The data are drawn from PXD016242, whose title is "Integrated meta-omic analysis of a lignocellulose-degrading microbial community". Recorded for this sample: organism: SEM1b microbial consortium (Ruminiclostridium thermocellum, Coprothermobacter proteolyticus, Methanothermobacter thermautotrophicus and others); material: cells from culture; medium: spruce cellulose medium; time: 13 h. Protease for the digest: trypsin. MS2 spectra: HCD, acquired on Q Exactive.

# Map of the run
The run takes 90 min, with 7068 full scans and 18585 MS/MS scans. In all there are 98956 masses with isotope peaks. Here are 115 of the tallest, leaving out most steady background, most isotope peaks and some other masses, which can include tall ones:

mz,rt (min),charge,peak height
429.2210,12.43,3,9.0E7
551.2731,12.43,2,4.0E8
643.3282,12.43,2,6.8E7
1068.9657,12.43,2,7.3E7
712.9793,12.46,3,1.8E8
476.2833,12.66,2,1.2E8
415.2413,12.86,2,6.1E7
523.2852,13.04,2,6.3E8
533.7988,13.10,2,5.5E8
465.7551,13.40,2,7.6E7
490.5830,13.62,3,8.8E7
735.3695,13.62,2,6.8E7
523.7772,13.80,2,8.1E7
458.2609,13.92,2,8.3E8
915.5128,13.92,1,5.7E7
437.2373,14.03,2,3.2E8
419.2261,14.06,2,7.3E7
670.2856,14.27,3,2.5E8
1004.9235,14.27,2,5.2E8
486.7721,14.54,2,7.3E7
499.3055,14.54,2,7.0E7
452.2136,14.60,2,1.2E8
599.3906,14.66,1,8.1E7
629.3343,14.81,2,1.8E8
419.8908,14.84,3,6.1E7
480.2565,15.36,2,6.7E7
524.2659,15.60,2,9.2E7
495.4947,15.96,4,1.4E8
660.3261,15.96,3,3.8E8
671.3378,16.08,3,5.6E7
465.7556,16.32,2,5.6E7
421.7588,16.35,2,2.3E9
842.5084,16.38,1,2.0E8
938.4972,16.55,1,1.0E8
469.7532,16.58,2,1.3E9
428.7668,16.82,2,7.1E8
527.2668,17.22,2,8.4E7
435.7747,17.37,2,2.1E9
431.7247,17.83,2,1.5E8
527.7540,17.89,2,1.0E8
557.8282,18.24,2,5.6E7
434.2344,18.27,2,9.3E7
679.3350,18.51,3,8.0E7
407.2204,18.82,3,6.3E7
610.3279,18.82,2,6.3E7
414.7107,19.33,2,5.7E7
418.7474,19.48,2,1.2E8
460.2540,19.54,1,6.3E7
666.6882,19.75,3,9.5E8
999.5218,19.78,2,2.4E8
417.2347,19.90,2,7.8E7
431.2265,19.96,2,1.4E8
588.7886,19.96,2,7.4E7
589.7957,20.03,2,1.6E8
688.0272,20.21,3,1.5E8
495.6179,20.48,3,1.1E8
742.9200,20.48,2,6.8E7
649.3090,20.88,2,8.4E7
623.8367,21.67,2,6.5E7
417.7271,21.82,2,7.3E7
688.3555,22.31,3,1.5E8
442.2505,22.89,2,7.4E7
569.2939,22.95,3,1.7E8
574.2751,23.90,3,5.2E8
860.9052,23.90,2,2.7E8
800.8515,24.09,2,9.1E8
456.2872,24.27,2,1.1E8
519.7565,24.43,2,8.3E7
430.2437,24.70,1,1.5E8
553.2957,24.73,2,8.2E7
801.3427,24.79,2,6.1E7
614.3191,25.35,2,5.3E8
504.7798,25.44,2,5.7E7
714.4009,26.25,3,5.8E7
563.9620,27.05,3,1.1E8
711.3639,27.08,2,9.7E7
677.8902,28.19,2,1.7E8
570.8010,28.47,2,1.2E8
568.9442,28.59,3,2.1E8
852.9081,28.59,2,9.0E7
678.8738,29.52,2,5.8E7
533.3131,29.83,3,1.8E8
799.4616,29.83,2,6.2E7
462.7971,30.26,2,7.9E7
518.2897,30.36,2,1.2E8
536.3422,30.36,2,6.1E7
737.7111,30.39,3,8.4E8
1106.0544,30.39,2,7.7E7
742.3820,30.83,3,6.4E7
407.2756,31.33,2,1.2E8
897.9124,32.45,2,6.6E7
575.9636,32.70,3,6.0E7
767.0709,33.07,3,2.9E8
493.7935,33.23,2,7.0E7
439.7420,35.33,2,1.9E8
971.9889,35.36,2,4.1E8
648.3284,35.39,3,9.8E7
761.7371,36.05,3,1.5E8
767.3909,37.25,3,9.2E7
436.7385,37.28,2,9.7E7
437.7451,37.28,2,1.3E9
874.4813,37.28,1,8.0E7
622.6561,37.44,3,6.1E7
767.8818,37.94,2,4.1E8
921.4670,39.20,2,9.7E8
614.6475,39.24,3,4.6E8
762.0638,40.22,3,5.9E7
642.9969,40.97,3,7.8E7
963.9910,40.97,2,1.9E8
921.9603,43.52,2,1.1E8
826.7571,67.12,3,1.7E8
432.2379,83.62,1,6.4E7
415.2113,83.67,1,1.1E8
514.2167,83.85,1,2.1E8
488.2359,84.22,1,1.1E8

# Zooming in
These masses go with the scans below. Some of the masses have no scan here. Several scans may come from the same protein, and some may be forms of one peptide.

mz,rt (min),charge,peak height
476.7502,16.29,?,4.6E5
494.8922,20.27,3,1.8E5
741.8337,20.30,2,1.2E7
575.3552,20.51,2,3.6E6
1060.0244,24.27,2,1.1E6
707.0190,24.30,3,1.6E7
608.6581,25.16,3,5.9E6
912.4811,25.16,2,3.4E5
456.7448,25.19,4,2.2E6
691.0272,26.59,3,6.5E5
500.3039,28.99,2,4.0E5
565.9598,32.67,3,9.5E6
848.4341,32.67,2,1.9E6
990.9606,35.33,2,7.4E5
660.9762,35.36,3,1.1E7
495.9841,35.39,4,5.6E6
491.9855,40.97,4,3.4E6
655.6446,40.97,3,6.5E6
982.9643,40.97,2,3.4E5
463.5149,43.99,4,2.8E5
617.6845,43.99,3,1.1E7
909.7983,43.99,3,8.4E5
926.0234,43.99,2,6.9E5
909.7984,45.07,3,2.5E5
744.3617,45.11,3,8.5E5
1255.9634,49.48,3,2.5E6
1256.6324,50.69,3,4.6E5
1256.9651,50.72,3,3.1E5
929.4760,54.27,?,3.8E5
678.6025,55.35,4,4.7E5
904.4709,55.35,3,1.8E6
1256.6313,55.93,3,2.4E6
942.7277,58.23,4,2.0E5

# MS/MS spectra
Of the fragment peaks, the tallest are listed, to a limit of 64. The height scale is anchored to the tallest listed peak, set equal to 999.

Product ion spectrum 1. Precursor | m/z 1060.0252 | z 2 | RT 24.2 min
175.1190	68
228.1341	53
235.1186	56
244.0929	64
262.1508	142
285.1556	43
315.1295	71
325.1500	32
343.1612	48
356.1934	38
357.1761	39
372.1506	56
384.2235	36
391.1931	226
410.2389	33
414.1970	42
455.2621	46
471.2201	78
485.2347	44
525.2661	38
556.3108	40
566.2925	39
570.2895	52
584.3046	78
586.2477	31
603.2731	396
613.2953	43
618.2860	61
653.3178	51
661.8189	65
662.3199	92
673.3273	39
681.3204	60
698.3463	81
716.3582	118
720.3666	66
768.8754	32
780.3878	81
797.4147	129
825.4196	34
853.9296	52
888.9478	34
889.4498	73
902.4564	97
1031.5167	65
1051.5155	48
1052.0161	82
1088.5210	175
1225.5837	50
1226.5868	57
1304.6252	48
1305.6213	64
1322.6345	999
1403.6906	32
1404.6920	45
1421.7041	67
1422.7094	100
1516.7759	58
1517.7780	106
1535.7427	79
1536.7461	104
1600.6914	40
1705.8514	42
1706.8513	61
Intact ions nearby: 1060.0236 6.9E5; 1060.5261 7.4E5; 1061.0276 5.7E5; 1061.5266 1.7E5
Fragment assignments:
1322.6345,y12
603.2731,y5
391.1931,y3
1088.5210,y10
262.1508,y2
797.4147,b9
716.3582,y6
1517.7780,b16 iso1
1536.7461,y14 iso1
1422.7094,y13 iso1
902.4564,y8
662.3199,y12++ iso1
1052.0161,prec-NH3++ iso1
698.3463,b8
780.3878,b9-NH3
1535.7427,y14
471.2201,b6
584.3046,b7
175.1190,y1
1421.7041,y13
661.8189,y12++
244.0929,int. DAG
1305.6213,b14 iso1
1706.8513,y16 iso1
681.3204,b8-NH3
1516.7759,b16
1226.5868,y11 iso1
235.1186,int. PH
228.1341,b3
1225.5837,y11
343.1612,b4
1051.5155,prec-NH3++
1304.6252,b14
1404.6920,b15 iso1
285.1556,int. GLN
613.2953,y11++
1705.8514,y16
414.1970,b5
556.3108,a7
566.2925,b7-H2O
357.1761,int. AVDA
356.1934,int. AGLN
384.2235,int. GLNV
888.9478,y17++
325.1500,b4-H2O
1403.6906,b15
586.2477,y5-NH3
Suggested sequence: GAVDAGLNVPHGESVLPDESR (confident, 99%)

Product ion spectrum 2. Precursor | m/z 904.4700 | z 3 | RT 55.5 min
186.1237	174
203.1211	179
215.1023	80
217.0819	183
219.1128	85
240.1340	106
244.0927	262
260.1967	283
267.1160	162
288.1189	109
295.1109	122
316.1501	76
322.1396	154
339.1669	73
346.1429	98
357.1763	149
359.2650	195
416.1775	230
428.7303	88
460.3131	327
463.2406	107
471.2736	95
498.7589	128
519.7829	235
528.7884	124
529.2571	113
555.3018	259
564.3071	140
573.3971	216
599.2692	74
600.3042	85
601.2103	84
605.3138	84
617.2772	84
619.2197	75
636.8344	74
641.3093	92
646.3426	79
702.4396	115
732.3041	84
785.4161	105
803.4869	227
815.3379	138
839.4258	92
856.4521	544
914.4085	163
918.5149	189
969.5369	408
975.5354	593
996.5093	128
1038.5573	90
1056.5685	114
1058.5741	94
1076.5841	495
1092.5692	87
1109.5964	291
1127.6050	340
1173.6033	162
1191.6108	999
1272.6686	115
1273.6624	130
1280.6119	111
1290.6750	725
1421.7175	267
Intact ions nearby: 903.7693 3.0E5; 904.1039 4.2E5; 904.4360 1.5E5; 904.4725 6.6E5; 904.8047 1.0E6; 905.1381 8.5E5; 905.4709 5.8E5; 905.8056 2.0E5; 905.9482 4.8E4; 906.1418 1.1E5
Fragment assignments:
1191.6108,y11
1290.6750,b12
975.5354,y9
856.4521,b8
1076.5841,y10
969.5369,b9
1127.6050,b11
460.3131,y4
1109.5964,b11-H2O
260.1967,y2
1421.7175,b13
244.0927,int. DQ
555.3018,b11-H2O++
519.7829,b10-H2O++
416.1775,b4
803.4869,y7
573.3971,y5
359.2650,y3
918.5149,y8
217.0819,int. DT
267.1160,int. YM-CO
1173.6033,y11-H2O
322.1396,int. SAY
357.1763,int. DQI
564.3071,b11++
1273.6624,b12-H2O iso1
528.7884,b10++
295.1109,int. YM
702.4396,y6
1272.6686,b12-H2O
1056.5685,b10
529.2571,b5
288.1189,b3
785.4161,b7
346.1429,int. MVD
1058.5741,y10-H2O
839.4258,b8-NH3
1038.5573,b10-H2O
428.7303,b8++
600.3042,b6
215.1023,int. VD
316.1501,int. VDT
636.8344,b12-H2O++
Suggested sequence: TADQIAK(cam)AISAYMVDTGDTELTVLK (fairly confident, 90%)

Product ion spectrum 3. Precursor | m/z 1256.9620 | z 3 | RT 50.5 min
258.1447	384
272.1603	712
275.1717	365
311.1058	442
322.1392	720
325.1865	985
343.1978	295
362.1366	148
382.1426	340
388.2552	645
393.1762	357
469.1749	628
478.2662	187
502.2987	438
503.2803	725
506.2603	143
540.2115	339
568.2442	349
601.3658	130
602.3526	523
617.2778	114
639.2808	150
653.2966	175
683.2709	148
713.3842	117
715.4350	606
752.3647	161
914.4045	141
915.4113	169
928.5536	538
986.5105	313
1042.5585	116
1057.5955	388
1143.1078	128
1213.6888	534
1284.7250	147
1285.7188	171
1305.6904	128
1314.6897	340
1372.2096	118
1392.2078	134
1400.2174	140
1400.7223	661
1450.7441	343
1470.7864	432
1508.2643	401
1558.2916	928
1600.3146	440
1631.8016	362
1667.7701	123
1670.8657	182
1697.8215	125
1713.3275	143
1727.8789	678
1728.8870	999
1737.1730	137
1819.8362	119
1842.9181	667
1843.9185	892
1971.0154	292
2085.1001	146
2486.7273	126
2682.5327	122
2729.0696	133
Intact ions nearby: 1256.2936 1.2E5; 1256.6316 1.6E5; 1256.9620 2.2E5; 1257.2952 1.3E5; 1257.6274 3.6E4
Fragment assignments:
325.1865,b4-H2O
1558.2916,y30-NH3++
1843.9185,y18-H2O iso1
503.2803,y4
322.1392,int. SAY
272.1603,b3
1842.9181,y18-H2O
1400.7223,y27-NH3++
388.2552,y3
715.4350,y6
928.5536,y8
602.3526,y5
1508.2643,y29-H2O++
1057.5955,y9
258.1447,y2-NH3
275.1717,y2
1450.7441,y28-H2O++
1314.6897,y25-NH3++
986.5105,y19-NH3++
343.1978,b4
1971.0154,y19-H2O
478.2662,a5
506.2603,b5
1400.2174,y27-H2O++
1143.1078,y22-NH3++
1667.7701,b16
1372.2096,y26-NH3++
1042.5585,y20-H2O++
Suggested sequence: AISAYMVDTGDTELTVLKSGAEGSSEVENVIVN(deam)LQK (fairly confident, 85%)

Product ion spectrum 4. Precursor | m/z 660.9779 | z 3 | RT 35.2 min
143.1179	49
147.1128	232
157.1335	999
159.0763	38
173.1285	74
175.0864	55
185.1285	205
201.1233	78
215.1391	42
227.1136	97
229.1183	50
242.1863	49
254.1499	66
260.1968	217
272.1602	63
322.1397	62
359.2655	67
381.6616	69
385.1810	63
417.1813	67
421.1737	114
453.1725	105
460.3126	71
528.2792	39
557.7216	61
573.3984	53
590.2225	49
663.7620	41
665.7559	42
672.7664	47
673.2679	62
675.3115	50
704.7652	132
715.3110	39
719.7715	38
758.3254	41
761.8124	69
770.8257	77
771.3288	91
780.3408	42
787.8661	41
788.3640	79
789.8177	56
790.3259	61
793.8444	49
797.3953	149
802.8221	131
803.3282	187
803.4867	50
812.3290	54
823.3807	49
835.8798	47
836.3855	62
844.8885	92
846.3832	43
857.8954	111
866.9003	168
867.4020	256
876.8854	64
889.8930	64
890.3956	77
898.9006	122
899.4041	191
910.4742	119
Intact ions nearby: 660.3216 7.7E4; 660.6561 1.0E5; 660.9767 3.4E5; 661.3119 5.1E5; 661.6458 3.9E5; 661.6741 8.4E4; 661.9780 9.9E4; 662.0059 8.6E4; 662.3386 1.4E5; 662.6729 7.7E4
Fragment assignments:
157.1335,a2
867.4020,y16-CH4SO++ iso1
147.1128,y1
260.1968,y2
185.1285,b2
899.4041,y16++ iso1
866.9003,y16-CH4SO++
898.9006,y16++
890.3956,y16-NH3++
460.3126,y4
359.2655,y3
254.1499,b3-H2O
889.8930,y16-H2O++
272.1602,b3
322.1397,int. SAY
573.3984,y5
803.4867,y7
242.1863,y2-H2O
846.3832,y15-H2O++
Suggested sequence: AISAYM(ox)VDTGDTELTVLK + a calcium ion in place of two protons (+37.947 Da) (site open) (tentative, 40%)

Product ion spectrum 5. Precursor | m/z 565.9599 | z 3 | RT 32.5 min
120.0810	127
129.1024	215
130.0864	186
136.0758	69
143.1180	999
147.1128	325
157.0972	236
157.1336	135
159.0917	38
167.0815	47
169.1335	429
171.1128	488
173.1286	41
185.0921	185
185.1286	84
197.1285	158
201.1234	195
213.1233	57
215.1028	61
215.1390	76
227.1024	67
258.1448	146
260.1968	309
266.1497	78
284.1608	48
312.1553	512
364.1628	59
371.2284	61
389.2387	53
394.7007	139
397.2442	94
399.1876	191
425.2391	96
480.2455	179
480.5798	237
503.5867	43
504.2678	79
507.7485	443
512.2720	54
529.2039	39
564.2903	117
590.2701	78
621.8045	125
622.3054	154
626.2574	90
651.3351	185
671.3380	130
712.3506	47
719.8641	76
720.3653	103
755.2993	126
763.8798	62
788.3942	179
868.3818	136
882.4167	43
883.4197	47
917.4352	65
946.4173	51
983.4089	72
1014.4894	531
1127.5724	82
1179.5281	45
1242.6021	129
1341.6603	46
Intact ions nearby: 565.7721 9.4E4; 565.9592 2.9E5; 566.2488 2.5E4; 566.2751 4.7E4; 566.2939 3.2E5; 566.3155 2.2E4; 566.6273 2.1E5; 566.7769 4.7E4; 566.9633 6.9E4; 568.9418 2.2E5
Fragment assignments:
143.1180,a2
1014.4894,y8
312.1553,int. PVD
171.1128,b2
507.7485,y8++
169.1335,int. PV-CO
147.1128,y1
260.1968,y2
480.5798,y12+++ iso1
157.0972,int. SP-CO
129.1024,y1-H2O
201.1234,int. LS
399.1876,int. SPVD
130.0864,y1-NH3
651.3351,y5
185.0921,int. SP
480.2455,y12+++
788.3942,y6
197.1285,int. PV
622.3054,y10++ iso1
258.1448,b3
394.7007,y6++
671.3380,y11++
1242.6021,y10
120.0810,imm. F
755.2993,int. PEHFDE
621.8045,y10++
564.2903,y9++
720.3653,y12++ iso1
425.2391,int. PVDL
397.2442,int. LSPV
626.2574,int. PEHFD
1127.5724,y9
504.2678,y4
266.1497,int. SPV-H2O
719.8641,y12++
227.1024,int. PE
917.4352,y7
215.1028,int. VD
371.2284,y3-H2O
364.1628,int. PEH
389.2387,y3
284.1608,int. SPV
167.0815,int. SP-H2O
1341.6603,y11
173.1286,int. LS-CO
529.2039,int. EHFD
Suggested sequence: GLSPVDLPEHFDEIK (confident, 99%)

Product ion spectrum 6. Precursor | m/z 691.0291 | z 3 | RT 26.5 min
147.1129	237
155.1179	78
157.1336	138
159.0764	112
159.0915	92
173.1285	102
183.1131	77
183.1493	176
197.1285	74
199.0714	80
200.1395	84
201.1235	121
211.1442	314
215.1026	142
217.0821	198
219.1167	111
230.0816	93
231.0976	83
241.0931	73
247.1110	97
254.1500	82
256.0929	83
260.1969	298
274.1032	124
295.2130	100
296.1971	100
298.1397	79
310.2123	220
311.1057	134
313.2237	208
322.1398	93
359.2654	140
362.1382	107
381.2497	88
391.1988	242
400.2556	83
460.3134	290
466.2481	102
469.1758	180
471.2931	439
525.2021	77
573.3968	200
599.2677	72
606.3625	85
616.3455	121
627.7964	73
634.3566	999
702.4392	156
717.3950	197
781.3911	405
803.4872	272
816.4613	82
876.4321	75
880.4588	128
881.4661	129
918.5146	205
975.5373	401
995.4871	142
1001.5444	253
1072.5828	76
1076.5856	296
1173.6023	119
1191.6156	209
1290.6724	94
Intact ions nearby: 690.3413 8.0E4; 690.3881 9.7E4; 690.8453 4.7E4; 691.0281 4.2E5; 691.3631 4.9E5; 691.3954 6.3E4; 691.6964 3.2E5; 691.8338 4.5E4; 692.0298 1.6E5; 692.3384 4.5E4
Compared with scan 2, the neutral mass is about 640.32 Da lighter. The peaks in common include that scan's y4, y5, y6, y7, y8, y9, y10 and y11. Moved by the same mass: that scan's b13 to 781.3911 (b7 here).
Fragment assignments:
634.3566,b6
471.2931,b5
781.3911,b7
975.5373,y9
260.1969,y2
1076.5856,y10
460.3134,y4
803.4872,y7
391.1988,b7++
147.1129,y1
1191.6156,y11
313.2237,b3
918.5146,y8
573.3968,y5
217.0821,int. DT
717.3950,b7-CH4SO
469.1758,int. SAYM(ox)
702.4392,y6
215.1026,int. VD
995.4871,b9
359.2654,y3
311.1057,int. YM(ox)
881.4661,b8 iso1
880.4588,b8
274.1032,int. DTG
201.1235,int. IS
616.3455,b6-H2O
1173.6023,y11-H2O
159.0764,int. SA
219.1167,int. M(ox)V-CO
362.1382,int. M(ox)VD
173.1285,int. IS-CO
296.1971,b3-NH3
295.2130,b3-H2O
247.1110,int. M(ox)V
1290.6724,y12
322.1398,int. SAY
606.3625,a6
200.1395,b2
400.2556,b4
231.0976,int. TE
256.0929,int. DTG-H2O
816.4613,b8-CH4SO
199.0714,int. DT-H2O
525.2021,int. YM(ox)VD
183.1131,b2-NH3
Suggested sequence: KAISAYM(ox)VDTGDTELTVLK (confident, 99%)

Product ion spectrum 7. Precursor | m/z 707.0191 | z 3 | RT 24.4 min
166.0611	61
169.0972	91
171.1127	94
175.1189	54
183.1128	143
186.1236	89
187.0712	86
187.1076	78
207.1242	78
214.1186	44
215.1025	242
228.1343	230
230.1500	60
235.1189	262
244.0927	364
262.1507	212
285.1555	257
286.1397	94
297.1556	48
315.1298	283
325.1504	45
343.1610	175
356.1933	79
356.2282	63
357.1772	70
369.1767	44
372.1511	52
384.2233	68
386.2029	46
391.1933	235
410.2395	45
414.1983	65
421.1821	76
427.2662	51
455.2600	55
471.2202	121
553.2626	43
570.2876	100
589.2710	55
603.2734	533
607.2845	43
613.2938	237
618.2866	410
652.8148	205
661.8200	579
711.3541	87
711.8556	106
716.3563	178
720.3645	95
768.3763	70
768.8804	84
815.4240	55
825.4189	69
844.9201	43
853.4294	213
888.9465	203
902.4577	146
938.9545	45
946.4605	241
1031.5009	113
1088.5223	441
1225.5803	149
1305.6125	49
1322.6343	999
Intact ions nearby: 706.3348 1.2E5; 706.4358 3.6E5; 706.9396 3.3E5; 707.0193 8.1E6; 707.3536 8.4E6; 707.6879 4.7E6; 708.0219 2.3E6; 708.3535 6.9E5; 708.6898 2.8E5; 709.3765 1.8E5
The same neutral mass as scan 1, in a different charge state and at about the same time. The peaks in common include scan 1's y6, y8, y10, y11, y11++, y12, y12++ and y17++.
Fragment assignments:
1322.6343,y12
661.8200,y12++
603.2734,y5
1088.5223,y10
244.0927,int. DAG
235.1189,int. PH
285.1555,int. GLN
215.1025,int. VD
946.4605,y18++
613.2938,y11++
391.1933,y3
228.1343,b3
853.4294,y16++
262.1507,y2
652.8148,b14++
888.9465,y17++
716.3563,y6
343.1610,b4
1225.5803,y11
902.4577,y8
471.2202,b6
1031.5009,y9
711.8556,y13++ iso1
171.1127,int. AV
286.1397,int. AVD
169.0972,int. SV-H2O
186.1236,int. NV-CO
711.3541,y13++
187.0712,int. DA
768.8804,y14++ iso1
356.1933,int. AGLN
207.1242,int. PH-CO
187.1076,int. SV
421.1821,int. PHGE
768.3763,y14++
357.1772,int. AVDA
384.2233,int. GLNV
414.1983,b5
815.4240,y7
175.1189,y1
1305.6125,y12-NH3
386.2029,a5
325.1504,b4-H2O
214.1186,int. NV
607.2845,int. PHGESV
844.9201,y16-NH3++
Suggested sequence: GAVDAGLNVPHGESVLPDESR (confident, 99%)

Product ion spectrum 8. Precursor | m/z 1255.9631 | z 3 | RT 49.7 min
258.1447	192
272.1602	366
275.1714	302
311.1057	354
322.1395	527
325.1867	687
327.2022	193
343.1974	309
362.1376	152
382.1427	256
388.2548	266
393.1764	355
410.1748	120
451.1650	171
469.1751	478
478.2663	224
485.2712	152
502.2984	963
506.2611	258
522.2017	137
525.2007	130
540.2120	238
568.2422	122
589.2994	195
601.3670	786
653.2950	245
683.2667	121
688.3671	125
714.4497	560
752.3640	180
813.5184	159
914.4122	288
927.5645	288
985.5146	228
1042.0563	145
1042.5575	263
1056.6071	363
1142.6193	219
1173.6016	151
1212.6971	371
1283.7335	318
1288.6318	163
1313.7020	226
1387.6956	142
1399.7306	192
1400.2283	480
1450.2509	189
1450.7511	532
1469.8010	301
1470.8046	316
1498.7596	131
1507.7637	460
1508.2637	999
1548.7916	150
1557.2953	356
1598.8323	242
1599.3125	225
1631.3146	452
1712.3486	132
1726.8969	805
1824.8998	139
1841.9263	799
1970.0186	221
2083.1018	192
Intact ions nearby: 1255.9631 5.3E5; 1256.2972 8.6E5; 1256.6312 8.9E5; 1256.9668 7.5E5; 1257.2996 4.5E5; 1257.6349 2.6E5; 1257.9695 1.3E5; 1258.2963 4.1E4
Fragment assignments:
1508.2637,y29++ iso1
502.2984,y4
1841.9263,y18
601.3670,y5
325.1867,b4-H2O
714.4497,y6
1450.7511,y28++ iso1
322.1395,int. SAY
1400.2283,y27++ iso1
469.1751,int. SAYM(ox)
1507.7637,y29++
272.1602,b3
1056.6071,y9
1557.2953,y30++
311.1057,int. YM(ox)
343.1974,b4
275.1714,y2
927.5645,y8
388.2548,y3
1042.5575,y20++ iso1
506.2611,b5
382.1427,int. AYM(ox)
653.2950,b6
985.5146,y19++
1313.7020,y25++
478.2663,a5
1970.0186,y19
589.2994,b6-CH4SO
327.2022,int. NVI
258.1447,y2-NH3
2083.1018,y20
1399.7306,y27++
1450.2509,y28++
752.3640,b7
813.5184,y7
362.1376,int. M(ox)VD
485.2712,y4-NH3
1548.7916,y30-NH3++
1042.0563,y20++
1824.8998,y18-NH3
1712.3486,y32++
525.2007,int. YM(ox)VD
688.3671,b7-CH4SO
410.1748,int. YM(ox)V
Suggested sequence: AISAYM(ox)VDTGDTELTVLKS(-h2o)GAEGSSEVENVIVNLQK (doubtful, 20%); alternatively AISAYM(ox)VDTGDTELTVLKSGAEGS(-h2o)SEVENVIVNLQK (doubtful, 20%); alternatively AISAYM(ox)VDTGDTELTVLKSGAEGSS(-h2o)EVENVIVNLQK (doubtful, 20%); alternatively AISAYM(ox)VDTGDTELTVLKSGAE(-h2o)GSSEVENVIVNLQK (doubtful, 15%)
The doubt is over which residue is modified.

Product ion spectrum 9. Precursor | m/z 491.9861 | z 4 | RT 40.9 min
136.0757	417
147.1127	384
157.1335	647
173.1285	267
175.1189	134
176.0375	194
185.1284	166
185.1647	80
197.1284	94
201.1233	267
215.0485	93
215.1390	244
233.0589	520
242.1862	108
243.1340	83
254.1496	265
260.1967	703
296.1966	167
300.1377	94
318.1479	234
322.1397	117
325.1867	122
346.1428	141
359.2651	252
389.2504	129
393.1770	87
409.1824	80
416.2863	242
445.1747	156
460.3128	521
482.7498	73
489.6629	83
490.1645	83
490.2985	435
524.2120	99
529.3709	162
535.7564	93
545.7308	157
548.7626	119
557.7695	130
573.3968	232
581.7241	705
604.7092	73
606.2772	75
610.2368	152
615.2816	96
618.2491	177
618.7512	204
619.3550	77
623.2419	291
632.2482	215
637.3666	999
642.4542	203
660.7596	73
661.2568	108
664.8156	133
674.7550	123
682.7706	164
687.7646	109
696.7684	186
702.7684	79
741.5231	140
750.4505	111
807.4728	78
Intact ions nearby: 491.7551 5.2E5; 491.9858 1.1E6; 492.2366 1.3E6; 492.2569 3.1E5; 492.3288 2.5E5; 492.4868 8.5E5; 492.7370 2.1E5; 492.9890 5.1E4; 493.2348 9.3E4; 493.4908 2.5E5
Fragment assignments:
260.1967,y2
157.1335,a2
460.3128,y4
136.0757,imm. Y
147.1127,y1
254.1496,b3-H2O
359.2651,y3
573.3968,y5
185.1284,b2
664.8156,y12++
325.1867,b4-H2O
322.1397,int. SAY
242.1862,y2-H2O
615.2816,y11++
606.2772,y11-H2O++
Suggested sequence: AISAYMVDTGDTELTVLK plus a calcium ion in place of two protons (+37.947 Da), site not determined (tentative, 40%)

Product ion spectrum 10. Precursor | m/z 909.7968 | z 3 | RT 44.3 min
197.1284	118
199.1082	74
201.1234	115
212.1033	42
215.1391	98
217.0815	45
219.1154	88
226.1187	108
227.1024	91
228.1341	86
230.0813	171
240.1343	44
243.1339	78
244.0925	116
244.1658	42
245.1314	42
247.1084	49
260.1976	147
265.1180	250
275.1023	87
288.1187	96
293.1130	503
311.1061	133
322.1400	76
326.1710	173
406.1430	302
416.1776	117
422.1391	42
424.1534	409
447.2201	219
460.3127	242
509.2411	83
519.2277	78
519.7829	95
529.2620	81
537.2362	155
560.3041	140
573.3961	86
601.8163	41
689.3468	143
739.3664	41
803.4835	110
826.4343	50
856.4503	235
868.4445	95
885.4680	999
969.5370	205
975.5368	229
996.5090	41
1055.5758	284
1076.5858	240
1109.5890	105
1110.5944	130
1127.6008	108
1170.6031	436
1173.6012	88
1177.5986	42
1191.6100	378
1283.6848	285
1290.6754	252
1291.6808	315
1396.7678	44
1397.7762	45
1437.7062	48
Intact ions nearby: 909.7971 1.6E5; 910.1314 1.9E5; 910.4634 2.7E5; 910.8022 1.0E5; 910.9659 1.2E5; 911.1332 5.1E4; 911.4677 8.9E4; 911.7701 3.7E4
Relative to scan 2, this peptide measures about 15.98 Da heavier. Recurring here: scan 2's b12, y2, y4, y5, y7, y9, y10 and y11. Shifted by that mass: that scan's b13 to 1437.7062.
Fragment assignments:
1191.6100,y11
1291.6808,b12 iso1
1290.6754,b12
460.3127,y4
1076.5858,y10
856.4503,b8
975.5368,y9
969.5370,b9
260.1976,y2
1110.5944,b11-H2O iso1
416.1776,b4
803.4835,y7
1127.6008,b11
1109.5890,b11-H2O
288.1187,b3
519.7829,b10-H2O++
1173.6012,y11-H2O
573.3961,y5
529.2620,b5
322.1400,int. SAY
1437.7062,b13
Suggested sequence: TADQIAK(cam)AISAYM(ox)VDTGDTELTVLK (leaning, 70%)

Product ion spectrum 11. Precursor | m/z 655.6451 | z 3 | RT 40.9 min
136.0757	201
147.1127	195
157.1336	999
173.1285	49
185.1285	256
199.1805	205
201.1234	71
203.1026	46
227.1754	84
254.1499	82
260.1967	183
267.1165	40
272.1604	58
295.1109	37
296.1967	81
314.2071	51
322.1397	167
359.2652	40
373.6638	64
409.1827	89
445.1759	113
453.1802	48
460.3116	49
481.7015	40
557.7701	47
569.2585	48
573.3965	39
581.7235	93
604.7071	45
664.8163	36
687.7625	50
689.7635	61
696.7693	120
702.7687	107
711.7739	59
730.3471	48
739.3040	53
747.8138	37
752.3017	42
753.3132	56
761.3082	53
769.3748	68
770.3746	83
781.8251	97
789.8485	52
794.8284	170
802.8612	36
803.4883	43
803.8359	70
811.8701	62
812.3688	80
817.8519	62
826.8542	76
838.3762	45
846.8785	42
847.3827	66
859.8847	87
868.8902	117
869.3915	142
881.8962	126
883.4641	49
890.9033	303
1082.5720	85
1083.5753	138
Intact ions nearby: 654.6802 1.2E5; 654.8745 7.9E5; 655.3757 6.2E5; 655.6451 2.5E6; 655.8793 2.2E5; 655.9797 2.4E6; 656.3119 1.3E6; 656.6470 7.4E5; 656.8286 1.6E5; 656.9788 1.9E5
Compared with scan 2, this peptide measures about 746.47 Da lighter. Recurring here: scan 2's y2, y3, y4, y5 and y7.
Fragment assignments:
157.1336,a2
890.9033,y16++
185.1285,b2
136.0757,imm. Y
147.1127,y1
260.1967,y2
322.1397,int. SAY
881.8962,y16-H2O++
254.1499,b3-H2O
296.1967,int. LTV-H2O
812.3688,y14++ iso1
201.1234,int. IS
847.3827,y15++
811.8701,y14++
272.1604,b3
314.2071,int. LTV
173.1285,int. IS-CO
460.3116,y4
453.1802,int. SAYM
838.3762,y15-H2O++
803.4883,y7
359.2652,y3
267.1165,int. YM-CO
573.3965,y5
295.1109,int. YM
802.8612,y14-H2O++
664.8163,y12++
Suggested sequence: AISAYMVDTGDTELTVLK with a calcium ion in place of two protons (+37.947 Da); the site is not settled (fairly confident, 90%)

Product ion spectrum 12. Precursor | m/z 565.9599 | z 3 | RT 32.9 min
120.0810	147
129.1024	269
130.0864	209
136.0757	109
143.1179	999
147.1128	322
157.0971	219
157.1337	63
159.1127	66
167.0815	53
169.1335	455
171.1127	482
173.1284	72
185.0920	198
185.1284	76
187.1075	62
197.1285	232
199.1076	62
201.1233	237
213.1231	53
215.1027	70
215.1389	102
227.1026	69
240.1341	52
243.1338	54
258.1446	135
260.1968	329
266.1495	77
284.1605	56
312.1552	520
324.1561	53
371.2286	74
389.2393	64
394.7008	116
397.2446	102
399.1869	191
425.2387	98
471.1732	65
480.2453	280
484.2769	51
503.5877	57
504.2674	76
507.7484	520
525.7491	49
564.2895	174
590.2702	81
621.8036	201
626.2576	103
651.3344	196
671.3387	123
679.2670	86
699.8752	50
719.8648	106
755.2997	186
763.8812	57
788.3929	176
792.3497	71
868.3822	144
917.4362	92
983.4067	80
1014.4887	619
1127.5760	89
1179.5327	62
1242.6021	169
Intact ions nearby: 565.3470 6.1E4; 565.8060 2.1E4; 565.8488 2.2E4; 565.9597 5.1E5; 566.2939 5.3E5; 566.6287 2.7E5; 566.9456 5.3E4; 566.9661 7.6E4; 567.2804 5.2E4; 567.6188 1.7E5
The same precursor as scan 5 and at about the same time. Shared peaks include scan 5's y8++, y9, y9++, y10, y10++, y11++, y12++ and y12+++.
Fragment assignments:
143.1179,a2
1014.4887,y8
507.7484,y8++
312.1552,int. PVD
171.1127,b2
169.1335,int. PV-CO
260.1968,y2
147.1128,y1
480.2453,y12+++
129.1024,y1-H2O
201.1233,int. LS
197.1285,int. PV
157.0971,int. SP-CO
130.0864,y1-NH3
621.8036,y10++
185.0920,int. SP
651.3344,y5
399.1869,int. SPVD
755.2997,int. PEHFDE
788.3929,y6
564.2895,y9++
1242.6021,y10
120.0810,imm. F
258.1446,b3
671.3387,y11++
394.7008,y6++
719.8648,y12++
626.2576,int. PEHFD
215.1389,int. EI-CO
397.2446,int. LSPV
425.2387,int. PVDL
917.4362,y7
1127.5760,y9
266.1495,int. SPV-H2O
504.2674,y4
371.2286,y3-H2O
173.1284,int. LS-CO
215.1027,int. VD
227.1026,int. PE
389.2393,y3
187.1075,int. VD-CO
199.1076,int. PE-CO
284.1605,int. SPV
243.1338,int. EI
167.0815,int. SP-H2O
240.1341,b3-H2O
Suggested sequence: GLSPVDLPEHFDEIK (confident, 99%)

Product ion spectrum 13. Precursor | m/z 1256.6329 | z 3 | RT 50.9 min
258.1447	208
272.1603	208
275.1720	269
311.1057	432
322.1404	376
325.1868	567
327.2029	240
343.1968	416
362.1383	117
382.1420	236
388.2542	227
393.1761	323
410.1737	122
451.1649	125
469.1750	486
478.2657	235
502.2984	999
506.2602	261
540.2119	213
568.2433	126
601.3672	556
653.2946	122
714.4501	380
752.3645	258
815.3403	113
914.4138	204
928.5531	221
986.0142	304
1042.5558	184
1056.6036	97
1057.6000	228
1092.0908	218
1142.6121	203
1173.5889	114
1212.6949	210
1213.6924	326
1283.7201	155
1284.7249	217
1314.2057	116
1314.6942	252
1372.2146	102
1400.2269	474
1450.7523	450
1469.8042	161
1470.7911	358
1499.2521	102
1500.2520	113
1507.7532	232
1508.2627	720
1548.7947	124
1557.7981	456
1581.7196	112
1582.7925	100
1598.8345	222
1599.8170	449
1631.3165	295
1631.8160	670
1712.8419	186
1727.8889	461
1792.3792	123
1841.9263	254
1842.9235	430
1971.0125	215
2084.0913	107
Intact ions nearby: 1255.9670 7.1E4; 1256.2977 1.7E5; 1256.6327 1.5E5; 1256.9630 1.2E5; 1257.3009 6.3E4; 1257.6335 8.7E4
Compared with scan 3, this peptide measures about 0.99 Da lighter. Shared peaks include scan 3's b3, b4, b5, y2 and y3. Moved by the same mass: scan 3's y4 to 502.2984, y5 to 601.3672, y6 to 714.4501, y9 to 1056.6036.
Fragment assignments:
502.2984,y4
1508.2627,y29-NH3++
1631.8160,y31++
325.1868,b4-H2O
601.3672,y5
1400.2269,y27-NH3++
1557.7981,y30-NH3++
1450.7523,y28-NH3++
1842.9235,y18-NH3
343.1968,b4
714.4501,y6
322.1404,int. SAY
986.0142,y19-NH3++
275.1720,y2
506.2602,b5
1841.9263,y18-H2O
327.2029,int. NVI
478.2657,a5
1507.7532,y29-H2O++
388.2542,y3
1092.0908,y21-NH3++
1284.7249,y11
1971.0125,y19-NH3
258.1447,y2-NH3
272.1603,b3
1142.6121,y22-NH3++
1042.5558,y20-NH3++
1792.3792,y34++
2084.0913,y20-NH3
1056.6036,y9
Suggested sequence: AISAYMVDTGDTELTVLKSGAEGSSEVENVIVNLQK (fairly confident, 90%)

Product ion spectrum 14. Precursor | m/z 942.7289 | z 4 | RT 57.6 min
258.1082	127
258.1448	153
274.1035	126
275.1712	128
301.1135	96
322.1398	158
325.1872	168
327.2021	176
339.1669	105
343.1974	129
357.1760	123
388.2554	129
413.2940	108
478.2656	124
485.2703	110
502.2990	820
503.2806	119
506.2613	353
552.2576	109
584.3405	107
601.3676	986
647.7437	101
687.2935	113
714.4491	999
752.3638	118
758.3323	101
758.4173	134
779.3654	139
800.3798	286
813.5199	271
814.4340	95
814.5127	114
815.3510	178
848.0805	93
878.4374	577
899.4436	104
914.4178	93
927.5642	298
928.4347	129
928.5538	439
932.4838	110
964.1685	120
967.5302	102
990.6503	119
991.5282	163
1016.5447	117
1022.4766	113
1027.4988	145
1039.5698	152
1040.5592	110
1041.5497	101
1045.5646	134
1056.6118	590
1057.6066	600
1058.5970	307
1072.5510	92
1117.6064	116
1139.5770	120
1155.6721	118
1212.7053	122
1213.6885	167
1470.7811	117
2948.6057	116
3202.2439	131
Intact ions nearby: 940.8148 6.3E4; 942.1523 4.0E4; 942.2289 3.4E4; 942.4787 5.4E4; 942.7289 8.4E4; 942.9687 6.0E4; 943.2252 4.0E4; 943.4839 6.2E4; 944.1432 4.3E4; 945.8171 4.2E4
Same neutral mass as scan 13, at another charge, but 7 min later. The peaks in common include scan 13's b4, b5, y2, y3, y4, y5, y6 and y9.
Fragment assignments:
714.4491,y6
601.3676,y5
502.2990,y4
1057.6066,y9 iso1
1056.6118,y9
878.4374,y17-NH3++
506.2613,b5
927.5642,y8
813.5199,y7
327.2021,int. NVI
325.1872,b4-H2O
322.1398,int. SAY
258.1448,y2-NH3
1039.5698,y9-NH3
388.2554,y3
343.1974,b4
275.1712,y2
258.1082,int. GAE
274.1035,int. DTG
478.2656,a5
1155.6721,y10
485.2703,y4-NH3
584.3405,y5-NH3
Suggested sequence: AISAYMVDTGDTELTVLKSGAEGSSEVENVIVNLQK (fairly confident, 90%)

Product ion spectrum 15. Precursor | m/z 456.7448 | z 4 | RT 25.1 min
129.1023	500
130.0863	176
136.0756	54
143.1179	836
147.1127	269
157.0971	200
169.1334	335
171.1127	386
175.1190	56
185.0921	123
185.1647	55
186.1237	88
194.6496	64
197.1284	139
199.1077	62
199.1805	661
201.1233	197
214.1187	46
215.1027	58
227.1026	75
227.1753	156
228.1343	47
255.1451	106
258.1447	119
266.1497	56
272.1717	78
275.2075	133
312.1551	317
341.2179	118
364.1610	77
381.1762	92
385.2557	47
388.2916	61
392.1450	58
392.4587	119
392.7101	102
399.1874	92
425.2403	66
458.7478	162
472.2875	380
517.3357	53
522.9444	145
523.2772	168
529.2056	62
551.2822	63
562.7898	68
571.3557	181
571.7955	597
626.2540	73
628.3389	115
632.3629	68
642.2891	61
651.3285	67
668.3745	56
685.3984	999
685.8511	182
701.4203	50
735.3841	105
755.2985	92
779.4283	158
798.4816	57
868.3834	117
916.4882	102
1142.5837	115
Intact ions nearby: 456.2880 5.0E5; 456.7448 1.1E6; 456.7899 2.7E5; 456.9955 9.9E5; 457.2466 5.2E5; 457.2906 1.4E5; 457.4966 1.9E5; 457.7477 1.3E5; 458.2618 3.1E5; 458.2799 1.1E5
Against scan 5, the neutral mass is about 128.09 Da heavier. Recurring here: that scan's b2, b3 and y1. Moved by the same mass, divided by the ion's charge: that scan's y2 to 388.2916 (y3 here), y3 to 517.3357 (y4 here), y4 to 632.3629 (y5 here), y6 to 916.4882 (y7 here), y6++ to 458.7478 (y7++ here).
Fragment assignments:
143.1179,a2
571.7955,y9++
129.1023,y1-H2O
171.1127,b2
312.1551,int. PVD
147.1127,y1
685.8511,y11++
130.0863,y1-NH3
523.2772,y13+++ iso1
458.7478,y7++
779.4283,b8
522.9444,y13+++
275.2075,y2
258.1447,b3
392.4587,y13++++
628.3389,y10++
1142.5837,y9
735.3841,y12++
392.7101,y13++++ iso1
916.4882,y7
399.1874,int. SPVD
755.2985,int. PEHFDE
364.1610,int. PEH
626.2540,int. PEHFD
632.3629,y5
562.7898,y9-H2O++
425.2403,int. PVDL
194.6496,y3++
551.2822,b6-H2O
529.2056,int. EHFD
388.2916,y3
392.1450,int. FDE
517.3357,y4
Suggested sequence: GLSPVDLPEHFDEIKK (confident, 99%)
Likely co-fragmented peptide: LINVSLPR (2+), giving y1 175.1190, b2 227.1753, y2 272.1717, b3 341.2179, y3 385.2557, y4 472.2875, y5 571.3557, y6 685.3984, y7 798.4816

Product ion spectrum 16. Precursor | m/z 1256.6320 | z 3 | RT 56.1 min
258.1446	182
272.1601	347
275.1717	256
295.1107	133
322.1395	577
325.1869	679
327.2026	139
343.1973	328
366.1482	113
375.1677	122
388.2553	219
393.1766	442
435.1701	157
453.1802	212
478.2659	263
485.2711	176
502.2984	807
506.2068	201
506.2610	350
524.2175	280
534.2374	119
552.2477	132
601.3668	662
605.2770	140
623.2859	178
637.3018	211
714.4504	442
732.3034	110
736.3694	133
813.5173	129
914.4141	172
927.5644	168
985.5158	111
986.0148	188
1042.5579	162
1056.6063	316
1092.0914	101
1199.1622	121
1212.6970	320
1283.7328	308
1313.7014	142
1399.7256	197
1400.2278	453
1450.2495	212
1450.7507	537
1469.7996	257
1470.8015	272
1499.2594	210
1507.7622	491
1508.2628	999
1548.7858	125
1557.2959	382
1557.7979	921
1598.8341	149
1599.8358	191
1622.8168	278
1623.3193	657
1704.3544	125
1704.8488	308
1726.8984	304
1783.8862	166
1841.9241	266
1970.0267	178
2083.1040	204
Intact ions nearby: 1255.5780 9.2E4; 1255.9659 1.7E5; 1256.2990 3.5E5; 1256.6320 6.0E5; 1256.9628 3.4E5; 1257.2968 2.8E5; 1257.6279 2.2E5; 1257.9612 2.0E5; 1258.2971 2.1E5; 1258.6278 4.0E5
The same precursor as scan 13, but 5 min later. Shared peaks include scan 13's b4, b5, y2, y3, y4, y5, y6 and y9.
Fragment assignments:
1508.2628,y29-NH3++
1557.7979,y30-NH3++
502.2984,y4
325.1869,b4-H2O
601.3668,y5
1623.3193,y31-NH3++
322.1395,int. SAY
1450.7507,y28-NH3++
1507.7622,y29-H2O++
1400.2278,y27-NH3++
714.4504,y6
1557.2959,y30-H2O++
506.2610,b5
272.1601,b3
343.1973,b4
1056.6063,y9
1704.8488,y32-NH3++
1622.8168,y31-H2O++
1841.9241,y18-H2O
478.2659,a5
275.1717,y2
388.2553,y3
453.1802,int. SAYM
1450.2495,y28-H2O++
637.3018,b6
2083.1040,y20-H2O
1399.7256,y27-H2O++
986.0148,y19-H2O++ iso1
258.1446,y2-NH3
1970.0267,y19-H2O
485.2711,y4-NH3
927.5644,y8
1783.8862,y34-NH3++
1313.7014,y25-H2O++
327.2026,int. NVI
295.1107,int. YM
736.3694,b7
813.5173,y7
1704.3544,y32-H2O++
366.1482,int. AYM
985.5158,y19-H2O++
1092.0914,y21-NH3++
Suggested sequence: AISAYMVDTGDTELTVLKSGAEGSSEVENVIVNLQK (fairly confident, 90%)

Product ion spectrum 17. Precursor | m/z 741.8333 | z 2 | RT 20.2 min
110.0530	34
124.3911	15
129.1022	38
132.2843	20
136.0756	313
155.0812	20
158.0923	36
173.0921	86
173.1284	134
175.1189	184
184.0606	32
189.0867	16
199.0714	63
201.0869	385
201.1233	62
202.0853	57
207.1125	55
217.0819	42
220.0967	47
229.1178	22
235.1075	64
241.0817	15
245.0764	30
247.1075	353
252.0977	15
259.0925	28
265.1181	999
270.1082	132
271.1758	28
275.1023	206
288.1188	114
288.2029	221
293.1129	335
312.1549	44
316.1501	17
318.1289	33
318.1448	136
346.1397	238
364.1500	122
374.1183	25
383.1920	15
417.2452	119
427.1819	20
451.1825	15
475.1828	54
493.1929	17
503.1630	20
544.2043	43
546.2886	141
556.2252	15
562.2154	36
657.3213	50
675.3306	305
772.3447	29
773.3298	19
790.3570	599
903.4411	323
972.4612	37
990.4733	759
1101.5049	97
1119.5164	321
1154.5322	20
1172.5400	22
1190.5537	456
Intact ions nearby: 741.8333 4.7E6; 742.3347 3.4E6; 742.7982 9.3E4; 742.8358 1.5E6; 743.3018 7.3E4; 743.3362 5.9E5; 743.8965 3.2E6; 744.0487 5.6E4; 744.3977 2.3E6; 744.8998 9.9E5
Fragment assignments:
265.1181,a2
990.4733,y8
790.3570,y6
1190.5537,y10
201.0869,int. AE
293.1129,b2
903.4411,y7
1119.5164,y9
136.0756,imm. Y
675.3306,y5
346.1397,b3-H2O
288.2029,y2
275.1023,b2-H2O
175.1189,y1
546.2886,y4
173.1284,int. SL-CO
270.1082,int. AES-H2O
364.1500,b3
417.2452,y3
288.1188,int. AES
1101.5049,y9-H2O
173.0921,int. AE-CO
235.1075,int. YA
199.0714,int. ES-H2O
201.1233,int. SL
207.1125,int. YA-CO
475.1828,b4-H2O
657.3213,y5-H2O
217.0819,int. ES
972.4612,y8-H2O
562.2154,b5-H2O
158.0923,y1-NH3
245.0764,int. DE
772.3447,y6-H2O
271.1758,y2-NH3
259.0925,int. EE
374.1183,int. DEE
229.1178,int. LD
1172.5400,y10-H2O
503.1630,int. DEEE
773.3298,y6-NH3
316.1501,int. SLD
493.1929,b4
189.0867,int. ES-CO
451.1825,int. YAES
241.0817,int. EE-H2O
Suggested sequence: EYAESLDEEELR (confident, 99%)

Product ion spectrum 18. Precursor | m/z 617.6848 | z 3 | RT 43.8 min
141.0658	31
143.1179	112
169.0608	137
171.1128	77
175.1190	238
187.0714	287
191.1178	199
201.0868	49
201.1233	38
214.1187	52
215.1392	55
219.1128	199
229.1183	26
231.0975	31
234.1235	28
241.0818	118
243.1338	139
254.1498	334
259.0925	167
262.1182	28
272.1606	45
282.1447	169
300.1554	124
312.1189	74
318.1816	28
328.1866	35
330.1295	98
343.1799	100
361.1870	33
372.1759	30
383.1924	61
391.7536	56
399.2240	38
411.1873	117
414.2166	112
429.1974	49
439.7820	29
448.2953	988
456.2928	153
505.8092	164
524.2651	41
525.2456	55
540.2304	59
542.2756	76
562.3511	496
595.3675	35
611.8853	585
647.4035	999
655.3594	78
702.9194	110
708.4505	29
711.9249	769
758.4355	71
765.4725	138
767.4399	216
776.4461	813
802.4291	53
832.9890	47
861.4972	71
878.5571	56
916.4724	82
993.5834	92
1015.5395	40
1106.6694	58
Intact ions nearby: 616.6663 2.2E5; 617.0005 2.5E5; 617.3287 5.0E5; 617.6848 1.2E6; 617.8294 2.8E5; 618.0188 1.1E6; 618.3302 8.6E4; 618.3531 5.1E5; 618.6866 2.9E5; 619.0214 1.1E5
Fragment assignments:
647.4035,y12++
448.2953,y8++
776.4461,y14++
711.9249,y13++
611.8853,y11++
562.3511,y10++
187.0714,b2
175.1190,y1
767.4399,y14-H2O++
282.1447,b3-H2O
259.0925,int. EE
505.8092,y9++
456.2928,y4
243.1338,int. IE
765.4725,y7-NH3
169.0608,b2-H2O
300.1554,b3
241.0818,int. EE-H2O
411.1873,b4-H2O
143.1179,int. GI-CO
702.9194,y13-H2O++
330.1295,int. EEA
993.5834,y9-NH3
171.1128,int. GI
312.1189,int. EEA-H2O
861.4972,y16++
540.2304,b5-H2O
1106.6694,y10-NH3
391.7536,y7++
878.5571,y8-NH3
215.1392,int. IE-CO
429.1974,b4
201.0868,int. EA
832.9890,y15++
272.1606,a3
201.1233,int. LD-CO
399.2240,int. AVLD
595.3675,y5-NH3
328.1866,int. VLD
231.0975,int. EE-CO
372.1759,int. IEE
708.4505,y6-NH3
439.7820,y8-NH3++
229.1183,int. LD
Suggested sequence: EGIEEAVLDIGLRPAIR (confident, 99%)

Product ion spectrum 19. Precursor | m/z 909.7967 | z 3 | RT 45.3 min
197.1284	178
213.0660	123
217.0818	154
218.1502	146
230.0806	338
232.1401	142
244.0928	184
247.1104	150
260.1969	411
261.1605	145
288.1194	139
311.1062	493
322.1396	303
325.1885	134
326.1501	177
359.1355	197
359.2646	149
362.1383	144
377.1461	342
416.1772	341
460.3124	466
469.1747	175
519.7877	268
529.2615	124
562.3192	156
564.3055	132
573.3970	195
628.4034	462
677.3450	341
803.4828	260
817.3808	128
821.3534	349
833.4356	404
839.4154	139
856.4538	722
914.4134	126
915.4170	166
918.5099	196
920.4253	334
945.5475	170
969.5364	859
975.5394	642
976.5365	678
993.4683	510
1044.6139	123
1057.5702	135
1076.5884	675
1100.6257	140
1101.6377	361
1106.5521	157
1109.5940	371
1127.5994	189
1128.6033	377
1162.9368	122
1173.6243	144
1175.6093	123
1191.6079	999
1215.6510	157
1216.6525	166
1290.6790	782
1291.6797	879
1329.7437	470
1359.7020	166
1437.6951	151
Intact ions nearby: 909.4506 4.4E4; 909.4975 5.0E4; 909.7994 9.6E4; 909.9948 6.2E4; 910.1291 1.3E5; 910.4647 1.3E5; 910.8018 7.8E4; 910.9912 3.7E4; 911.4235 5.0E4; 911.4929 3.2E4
Against scan 2, this peptide measures about 15.98 Da heavier. Recurring here: that scan's y3, y4, y5, y7, y8, y9, y10 and y11. Shifted by that mass: that scan's b13 to 1437.6951.
Fragment assignments:
1191.6079,y11
1291.6797,b12 iso1
969.5364,b9
1290.6790,b12
856.4538,b8
976.5365,y9 iso1
1076.5884,y10
975.5394,y9
311.1062,int. YM(ox)
460.3124,y4
260.1969,y2
1109.5940,b11-H2O
416.1772,b4
322.1396,int. SAY
519.7877,b10-H2O++
803.4828,y7
918.5099,y8
573.3970,y5
1127.5994,b11
244.0928,int. DQ
469.1747,int. SAYM(ox)
217.0818,int. DT
1437.6951,b13
247.1104,int. M(ox)V
359.2646,y3
362.1383,int. M(ox)VD
839.4154,b8-NH3
288.1194,b3
564.3055,b11++
529.2615,b5
Suggested sequence: TADQIAK(cam)AISAYM(ox)VDTGDTELTVLK (leaning, 70%)

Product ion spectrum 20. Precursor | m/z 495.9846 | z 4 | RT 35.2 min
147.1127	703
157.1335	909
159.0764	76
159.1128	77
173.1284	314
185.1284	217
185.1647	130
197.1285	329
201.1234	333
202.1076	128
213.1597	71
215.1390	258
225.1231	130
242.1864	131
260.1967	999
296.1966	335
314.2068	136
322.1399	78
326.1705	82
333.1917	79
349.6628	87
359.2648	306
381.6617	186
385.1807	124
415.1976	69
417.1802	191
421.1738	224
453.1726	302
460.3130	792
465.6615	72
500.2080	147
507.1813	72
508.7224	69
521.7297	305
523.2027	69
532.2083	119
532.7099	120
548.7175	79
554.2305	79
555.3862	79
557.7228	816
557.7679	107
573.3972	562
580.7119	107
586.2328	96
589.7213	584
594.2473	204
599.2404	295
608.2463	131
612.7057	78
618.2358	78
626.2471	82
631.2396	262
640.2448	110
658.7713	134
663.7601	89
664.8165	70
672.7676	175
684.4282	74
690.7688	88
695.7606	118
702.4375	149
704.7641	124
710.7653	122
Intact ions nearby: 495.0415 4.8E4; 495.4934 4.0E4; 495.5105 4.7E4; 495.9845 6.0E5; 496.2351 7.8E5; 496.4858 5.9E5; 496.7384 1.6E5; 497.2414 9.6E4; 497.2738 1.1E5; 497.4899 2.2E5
Compared with scan 11, the neutral mass is about 16.00 Da heavier. The peaks in common include scan 11's b2, y1, y2, y3, y4, y5 and y12++.
Fragment assignments:
260.1967,y2
157.1335,a2
460.3130,y4
147.1127,y1
573.3972,y5
296.1966,int. LTV-H2O
359.2648,y3
185.1284,b2
702.4375,y6
314.2068,int. LTV
242.1864,y2-H2O
557.7679,y10++
555.3862,y5-H2O
322.1399,int. SAY
684.4282,y6-H2O
664.8165,y12++
Suggested sequence: AISAYM(ox)VDTGDTELTVLK + a calcium ion in place of two protons (+37.947 Da) (site open) (fairly confident, 90%)

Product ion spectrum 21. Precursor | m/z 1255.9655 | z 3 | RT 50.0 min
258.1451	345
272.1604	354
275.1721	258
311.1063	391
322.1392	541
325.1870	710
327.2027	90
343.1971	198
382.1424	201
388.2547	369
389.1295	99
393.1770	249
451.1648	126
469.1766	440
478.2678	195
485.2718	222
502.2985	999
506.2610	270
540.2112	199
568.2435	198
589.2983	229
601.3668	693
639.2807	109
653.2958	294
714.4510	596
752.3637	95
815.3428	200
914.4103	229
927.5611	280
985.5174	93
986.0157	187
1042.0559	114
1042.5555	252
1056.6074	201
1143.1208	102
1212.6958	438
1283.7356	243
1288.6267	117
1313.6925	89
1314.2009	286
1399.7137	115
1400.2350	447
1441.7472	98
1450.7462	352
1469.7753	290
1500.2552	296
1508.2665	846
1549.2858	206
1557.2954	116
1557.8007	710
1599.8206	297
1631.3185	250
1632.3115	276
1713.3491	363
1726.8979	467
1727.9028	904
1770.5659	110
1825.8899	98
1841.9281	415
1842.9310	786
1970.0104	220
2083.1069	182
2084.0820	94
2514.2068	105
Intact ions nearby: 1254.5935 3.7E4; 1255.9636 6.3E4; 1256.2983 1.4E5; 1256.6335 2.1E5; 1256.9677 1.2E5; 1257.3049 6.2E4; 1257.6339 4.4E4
Fragment assignments:
502.2985,y4
1842.9310,y18 iso1
325.1870,b4-H2O
601.3668,y5
714.4510,y6
322.1392,int. SAY
469.1766,int. SAYM(ox)
1841.9281,y18
388.2547,y3
272.1604,b3
258.1451,y2-NH3
653.2958,b6
927.5611,y8
506.2610,b5
275.1721,y2
1042.5555,y20++ iso1
589.2983,b6-CH4SO
485.2718,y4-NH3
1970.0104,y19
382.1424,int. AYM(ox)
1056.6074,y9
343.1971,b4
478.2678,a5
986.0157,y19++ iso1
2083.1069,y20
1557.2954,y30++
1399.7137,y27++
1042.0559,y20++
389.1295,int. DTGD
1441.7472,y13-NH3
752.3637,b7
985.5174,y19++
327.2027,int. NVI
1313.6925,y25++
Suggested sequence: AISAYM(ox)VDTGDTELTVLKS(-h2o)GAEGSSEVENVIVNLQK (doubtful, 10%); alternatively AISAYM(ox)VDTGDTELTVLKSGAEGS(-h2o)SEVENVIVNLQK (doubtful, 10%); alternatively AISAYM(ox)VDTGDTELTVLKSGAEGSS(-h2o)EVENVIVNLQK (doubtful, 10%); alternatively AISAYM(ox)VDTGDTELTVLKSGAE(-h2o)GSSEVENVIVNLQK (doubtful, 5%)
The doubt is over which residue is modified.

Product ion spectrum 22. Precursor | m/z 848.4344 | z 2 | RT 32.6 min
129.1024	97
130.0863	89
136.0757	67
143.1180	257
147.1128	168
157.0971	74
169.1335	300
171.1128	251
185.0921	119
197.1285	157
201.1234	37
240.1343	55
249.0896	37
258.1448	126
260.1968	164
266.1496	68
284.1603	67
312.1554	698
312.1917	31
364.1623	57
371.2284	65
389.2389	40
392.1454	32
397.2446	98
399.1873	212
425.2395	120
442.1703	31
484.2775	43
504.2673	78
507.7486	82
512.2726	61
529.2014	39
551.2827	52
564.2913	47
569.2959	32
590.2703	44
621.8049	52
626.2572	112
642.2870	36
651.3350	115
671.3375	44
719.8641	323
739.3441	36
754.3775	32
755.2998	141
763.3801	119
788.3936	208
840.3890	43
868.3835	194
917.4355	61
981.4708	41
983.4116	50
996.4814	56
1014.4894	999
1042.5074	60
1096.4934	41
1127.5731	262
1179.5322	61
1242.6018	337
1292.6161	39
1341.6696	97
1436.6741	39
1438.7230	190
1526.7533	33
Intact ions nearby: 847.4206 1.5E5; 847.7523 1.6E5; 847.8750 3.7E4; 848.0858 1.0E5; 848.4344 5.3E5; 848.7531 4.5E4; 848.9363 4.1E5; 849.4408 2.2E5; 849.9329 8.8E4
The same neutral mass as scan 5, in a different charge state and at about the same time. Shared peaks include scan 5's y8++, y9, y9++, y10, y10++, y11, y11++ and y12++.
Fragment assignments:
1014.4894,y8
312.1554,int. PVD
1242.6018,y10
719.8641,y12++
169.1335,int. PV-CO
1127.5731,y9
143.1180,a2
171.1128,b2
399.1873,int. SPVD
788.3936,y6
1438.7230,y12
147.1128,y1
260.1968,y2
197.1285,int. PV
755.2998,int. PEHFDE
258.1448,b3
425.2395,int. PVDL
763.3801,y13++
185.0921,int. SP
651.3350,y5
626.2572,int. PEHFD
397.2446,int. LSPV
1341.6696,y11
129.1024,y1-H2O
130.0863,y1-NH3
507.7486,y8++
504.2673,y4
157.0971,int. SP-CO
266.1496,int. SPV-H2O
284.1603,int. SPV
371.2284,y3-H2O
917.4355,y7
364.1623,int. PEH
996.4814,y8-H2O
240.1343,b3-H2O
621.8049,y10++
551.2827,b6-H2O
564.2913,y9++
671.3375,y11++
389.2389,y3
1436.6741,b13
529.2014,int. EHFD
201.1234,int. LS
569.2959,b6
754.3775,y13-H2O++
392.1454,int. FDE
Suggested sequence: GLSPVDLPEHFDEIK (confident, 99%)

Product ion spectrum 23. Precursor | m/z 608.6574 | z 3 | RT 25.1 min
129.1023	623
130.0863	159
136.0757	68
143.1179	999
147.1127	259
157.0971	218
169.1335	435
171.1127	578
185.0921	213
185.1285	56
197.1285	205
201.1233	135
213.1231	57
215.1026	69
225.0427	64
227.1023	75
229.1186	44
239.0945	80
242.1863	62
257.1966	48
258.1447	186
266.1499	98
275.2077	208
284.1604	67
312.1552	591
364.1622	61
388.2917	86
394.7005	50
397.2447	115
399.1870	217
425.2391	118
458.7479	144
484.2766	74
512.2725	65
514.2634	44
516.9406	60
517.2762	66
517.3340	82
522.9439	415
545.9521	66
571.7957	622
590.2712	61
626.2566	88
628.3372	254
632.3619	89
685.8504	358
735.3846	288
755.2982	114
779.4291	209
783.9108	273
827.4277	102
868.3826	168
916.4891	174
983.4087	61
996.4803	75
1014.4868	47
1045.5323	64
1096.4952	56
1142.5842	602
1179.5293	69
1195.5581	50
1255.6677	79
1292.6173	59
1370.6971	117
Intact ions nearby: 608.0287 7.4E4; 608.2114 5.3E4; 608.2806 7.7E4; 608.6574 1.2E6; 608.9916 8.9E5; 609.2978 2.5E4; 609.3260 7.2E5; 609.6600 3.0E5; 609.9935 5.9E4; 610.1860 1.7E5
The same neutral mass as scan 15, at another charge and at about the same time. Shared peaks include that scan's y7, y7++, y9, y9++, y10++, y11++, y12++ and y13+++.
Fragment assignments:
143.1179,a2
129.1023,y1-H2O
571.7957,y9++
1142.5842,y9
312.1552,int. PVD
171.1127,b2
169.1335,int. PV-CO
522.9439,y13+++
685.8504,y11++
735.3846,y12++
783.9108,y13++
147.1127,y1
628.3372,y10++
157.0971,int. SP-CO
399.1870,int. SPVD
185.0921,int. SP
779.4291,b8
275.2077,y2
197.1285,int. PV
258.1447,b3
916.4891,y7
130.0863,y1-NH3
458.7479,y7++
201.1233,int. LS
425.2391,int. PVDL
1370.6971,y11
397.2447,int. LSPV
755.2982,int. PEHFDE
827.4277,y14++
266.1499,int. SPV-H2O
632.3619,y5
626.2566,int. PEHFD
388.2917,y3
517.3340,y4
1255.6677,y10
227.1023,int. PE
215.1026,int. VD
284.1604,int. SPV
1045.5323,b10
242.1863,int. IK
364.1622,int. PEH
257.1966,y2-H2O
229.1186,int. DL
514.2634,b10-H2O++
Suggested sequence: GLSPVDLPEHFDEIKK (confident, 99%)

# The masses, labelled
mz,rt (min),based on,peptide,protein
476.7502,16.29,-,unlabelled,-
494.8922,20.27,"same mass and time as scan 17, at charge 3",EYAESLDEEELR,rpl18
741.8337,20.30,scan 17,EYAESLDEEELR,rpl18
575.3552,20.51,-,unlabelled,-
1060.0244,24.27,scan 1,GAVDAGLNVPHGESVLPDESR,rpl18
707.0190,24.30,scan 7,GAVDAGLNVPHGESVLPDESR,rpl18
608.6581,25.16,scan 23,GLSPVDLPEHFDEIKK,rpl18
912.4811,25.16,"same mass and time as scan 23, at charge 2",GLSPVDLPEHFDEIKK,rpl18
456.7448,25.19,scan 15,GLSPVDLPEHFDEIKK,rpl18
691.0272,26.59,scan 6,KAISAYM(ox)VDTGDTELTVLK,Prepilin-type N-terminal cleavage/methylation domain-containing protein (A3DEF7)
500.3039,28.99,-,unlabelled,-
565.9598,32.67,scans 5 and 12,GLSPVDLPEHFDEIK,rpl18
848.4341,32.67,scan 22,GLSPVDLPEHFDEIK,rpl18
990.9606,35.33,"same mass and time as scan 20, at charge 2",AISAYM(ox)VDTGDTELTVLK + a calcium ion in place of two protons (+37.947 Da) (site open),Prepilin-type N-terminal cleavage/methylation domain-containing protein (A3DEF7)
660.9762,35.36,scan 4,"AISAYM(ox)VDTGDTELTVLK plus a calcium ion in place of two protons (+37.947 Da), site not determined (only a guess)","Prepilin-type N-terminal cleavage/methylation domain-containing protein (A3DEF7), if the peptide is right"
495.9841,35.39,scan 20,AISAYM(ox)VDTGDTELTVLK with a calcium ion in place of two protons (+37.947 Da) (unlocalised),Prepilin-type N-terminal cleavage/methylation domain-containing protein (A3DEF7)
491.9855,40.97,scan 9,AISAYMVDTGDTELTVLK + a calcium ion in place of two protons (+37.947 Da) (site open) (only a guess),"Prepilin-type N-terminal cleavage/methylation domain-containing protein (A3DEF7), if the peptide is right"
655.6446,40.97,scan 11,AISAYMVDTGDTELTVLK with a calcium ion in place of two protons (+37.947 Da); the site is not settled,Prepilin-type N-terminal cleavage/methylation domain-containing protein (A3DEF7)
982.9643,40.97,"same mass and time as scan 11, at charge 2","AISAYMVDTGDTELTVLK plus a calcium ion in place of two protons (+37.947 Da), site not determined",Prepilin-type N-terminal cleavage/methylation domain-containing protein (A3DEF7)
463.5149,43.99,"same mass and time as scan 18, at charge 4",EGIEEAVLDIGLRPAIR,rpl18
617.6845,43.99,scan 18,EGIEEAVLDIGLRPAIR,rpl18
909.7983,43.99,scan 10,TADQIAK(cam)AISAYM(ox)VDTGDTELTVLK (uncertain),"Prepilin-type N-terminal cleavage/methylation domain-containing protein (A3DEF7), if the peptide is right"
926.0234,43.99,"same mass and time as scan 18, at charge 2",EGIEEAVLDIGLRPAIR,rpl18
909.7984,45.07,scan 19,TADQIAK(cam)AISAYM(ox)VDTGDTELTVLK (uncertain),"Prepilin-type N-terminal cleavage/methylation domain-containing protein (A3DEF7), if the peptide is right"
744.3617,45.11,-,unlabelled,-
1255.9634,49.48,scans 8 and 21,AISAYM(ox)VDTGDTELTVLKS(-h2o)GAEGSSEVENVIVNLQK (only a guess),"Prepilin-type N-terminal cleavage/methylation domain-containing protein (A3DEF7), if the peptide is right"
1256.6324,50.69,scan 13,AISAYMVDTGDTELTVLKSGAEGSSEVENVIVNLQK,Prepilin-type N-terminal cleavage/methylation domain-containing protein (A3DEF7)
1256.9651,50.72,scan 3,AISAYMVDTGDTELTVLKSGAEGSSEVENVIVN(deam)LQK,Prepilin-type N-terminal cleavage/methylation domain-containing protein (A3DEF7)
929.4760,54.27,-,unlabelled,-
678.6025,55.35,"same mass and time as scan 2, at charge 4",TADQIAK(cam)AISAYMVDTGDTELTVLK,Prepilin-type N-terminal cleavage/methylation domain-containing protein (A3DEF7)
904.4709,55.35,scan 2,TADQIAK(cam)AISAYMVDTGDTELTVLK,Prepilin-type N-terminal cleavage/methylation domain-containing protein (A3DEF7)
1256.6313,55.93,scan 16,AISAYMVDTGDTELTVLKSGAEGSSEVENVIVNLQK,Prepilin-type N-terminal cleavage/methylation domain-containing protein (A3DEF7)
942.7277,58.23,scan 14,AISAYMVDTGDTELTVLKSGAEGSSEVENVIVNLQK,Prepilin-type N-terminal cleavage/methylation domain-containing protein (A3DEF7)

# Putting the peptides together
- Scans 1, 5, 7, 12, 15, 17, 18, 22 and 23: 5 peptides of Large ribosomal subunit protein uL18 (rpl18, O26130, Methanothermobacter thermautotrophicus). These scans cover residues 96-112, 122-142, 150-161 and 171-186 of its 192 residues.
- Scans 2, 3, 6, 11, 13, 14, 16 and 20: 4 peptides of Prepilin-type N-terminal cleavage/methylation domain-containing protein (Cthe_1104, A3DEF7, Acetivibrio thermocellus). These scans cover residues 49-91 of its 176 residues. Scans 4, 8, 9, 10, 19 and 21 may belong here too.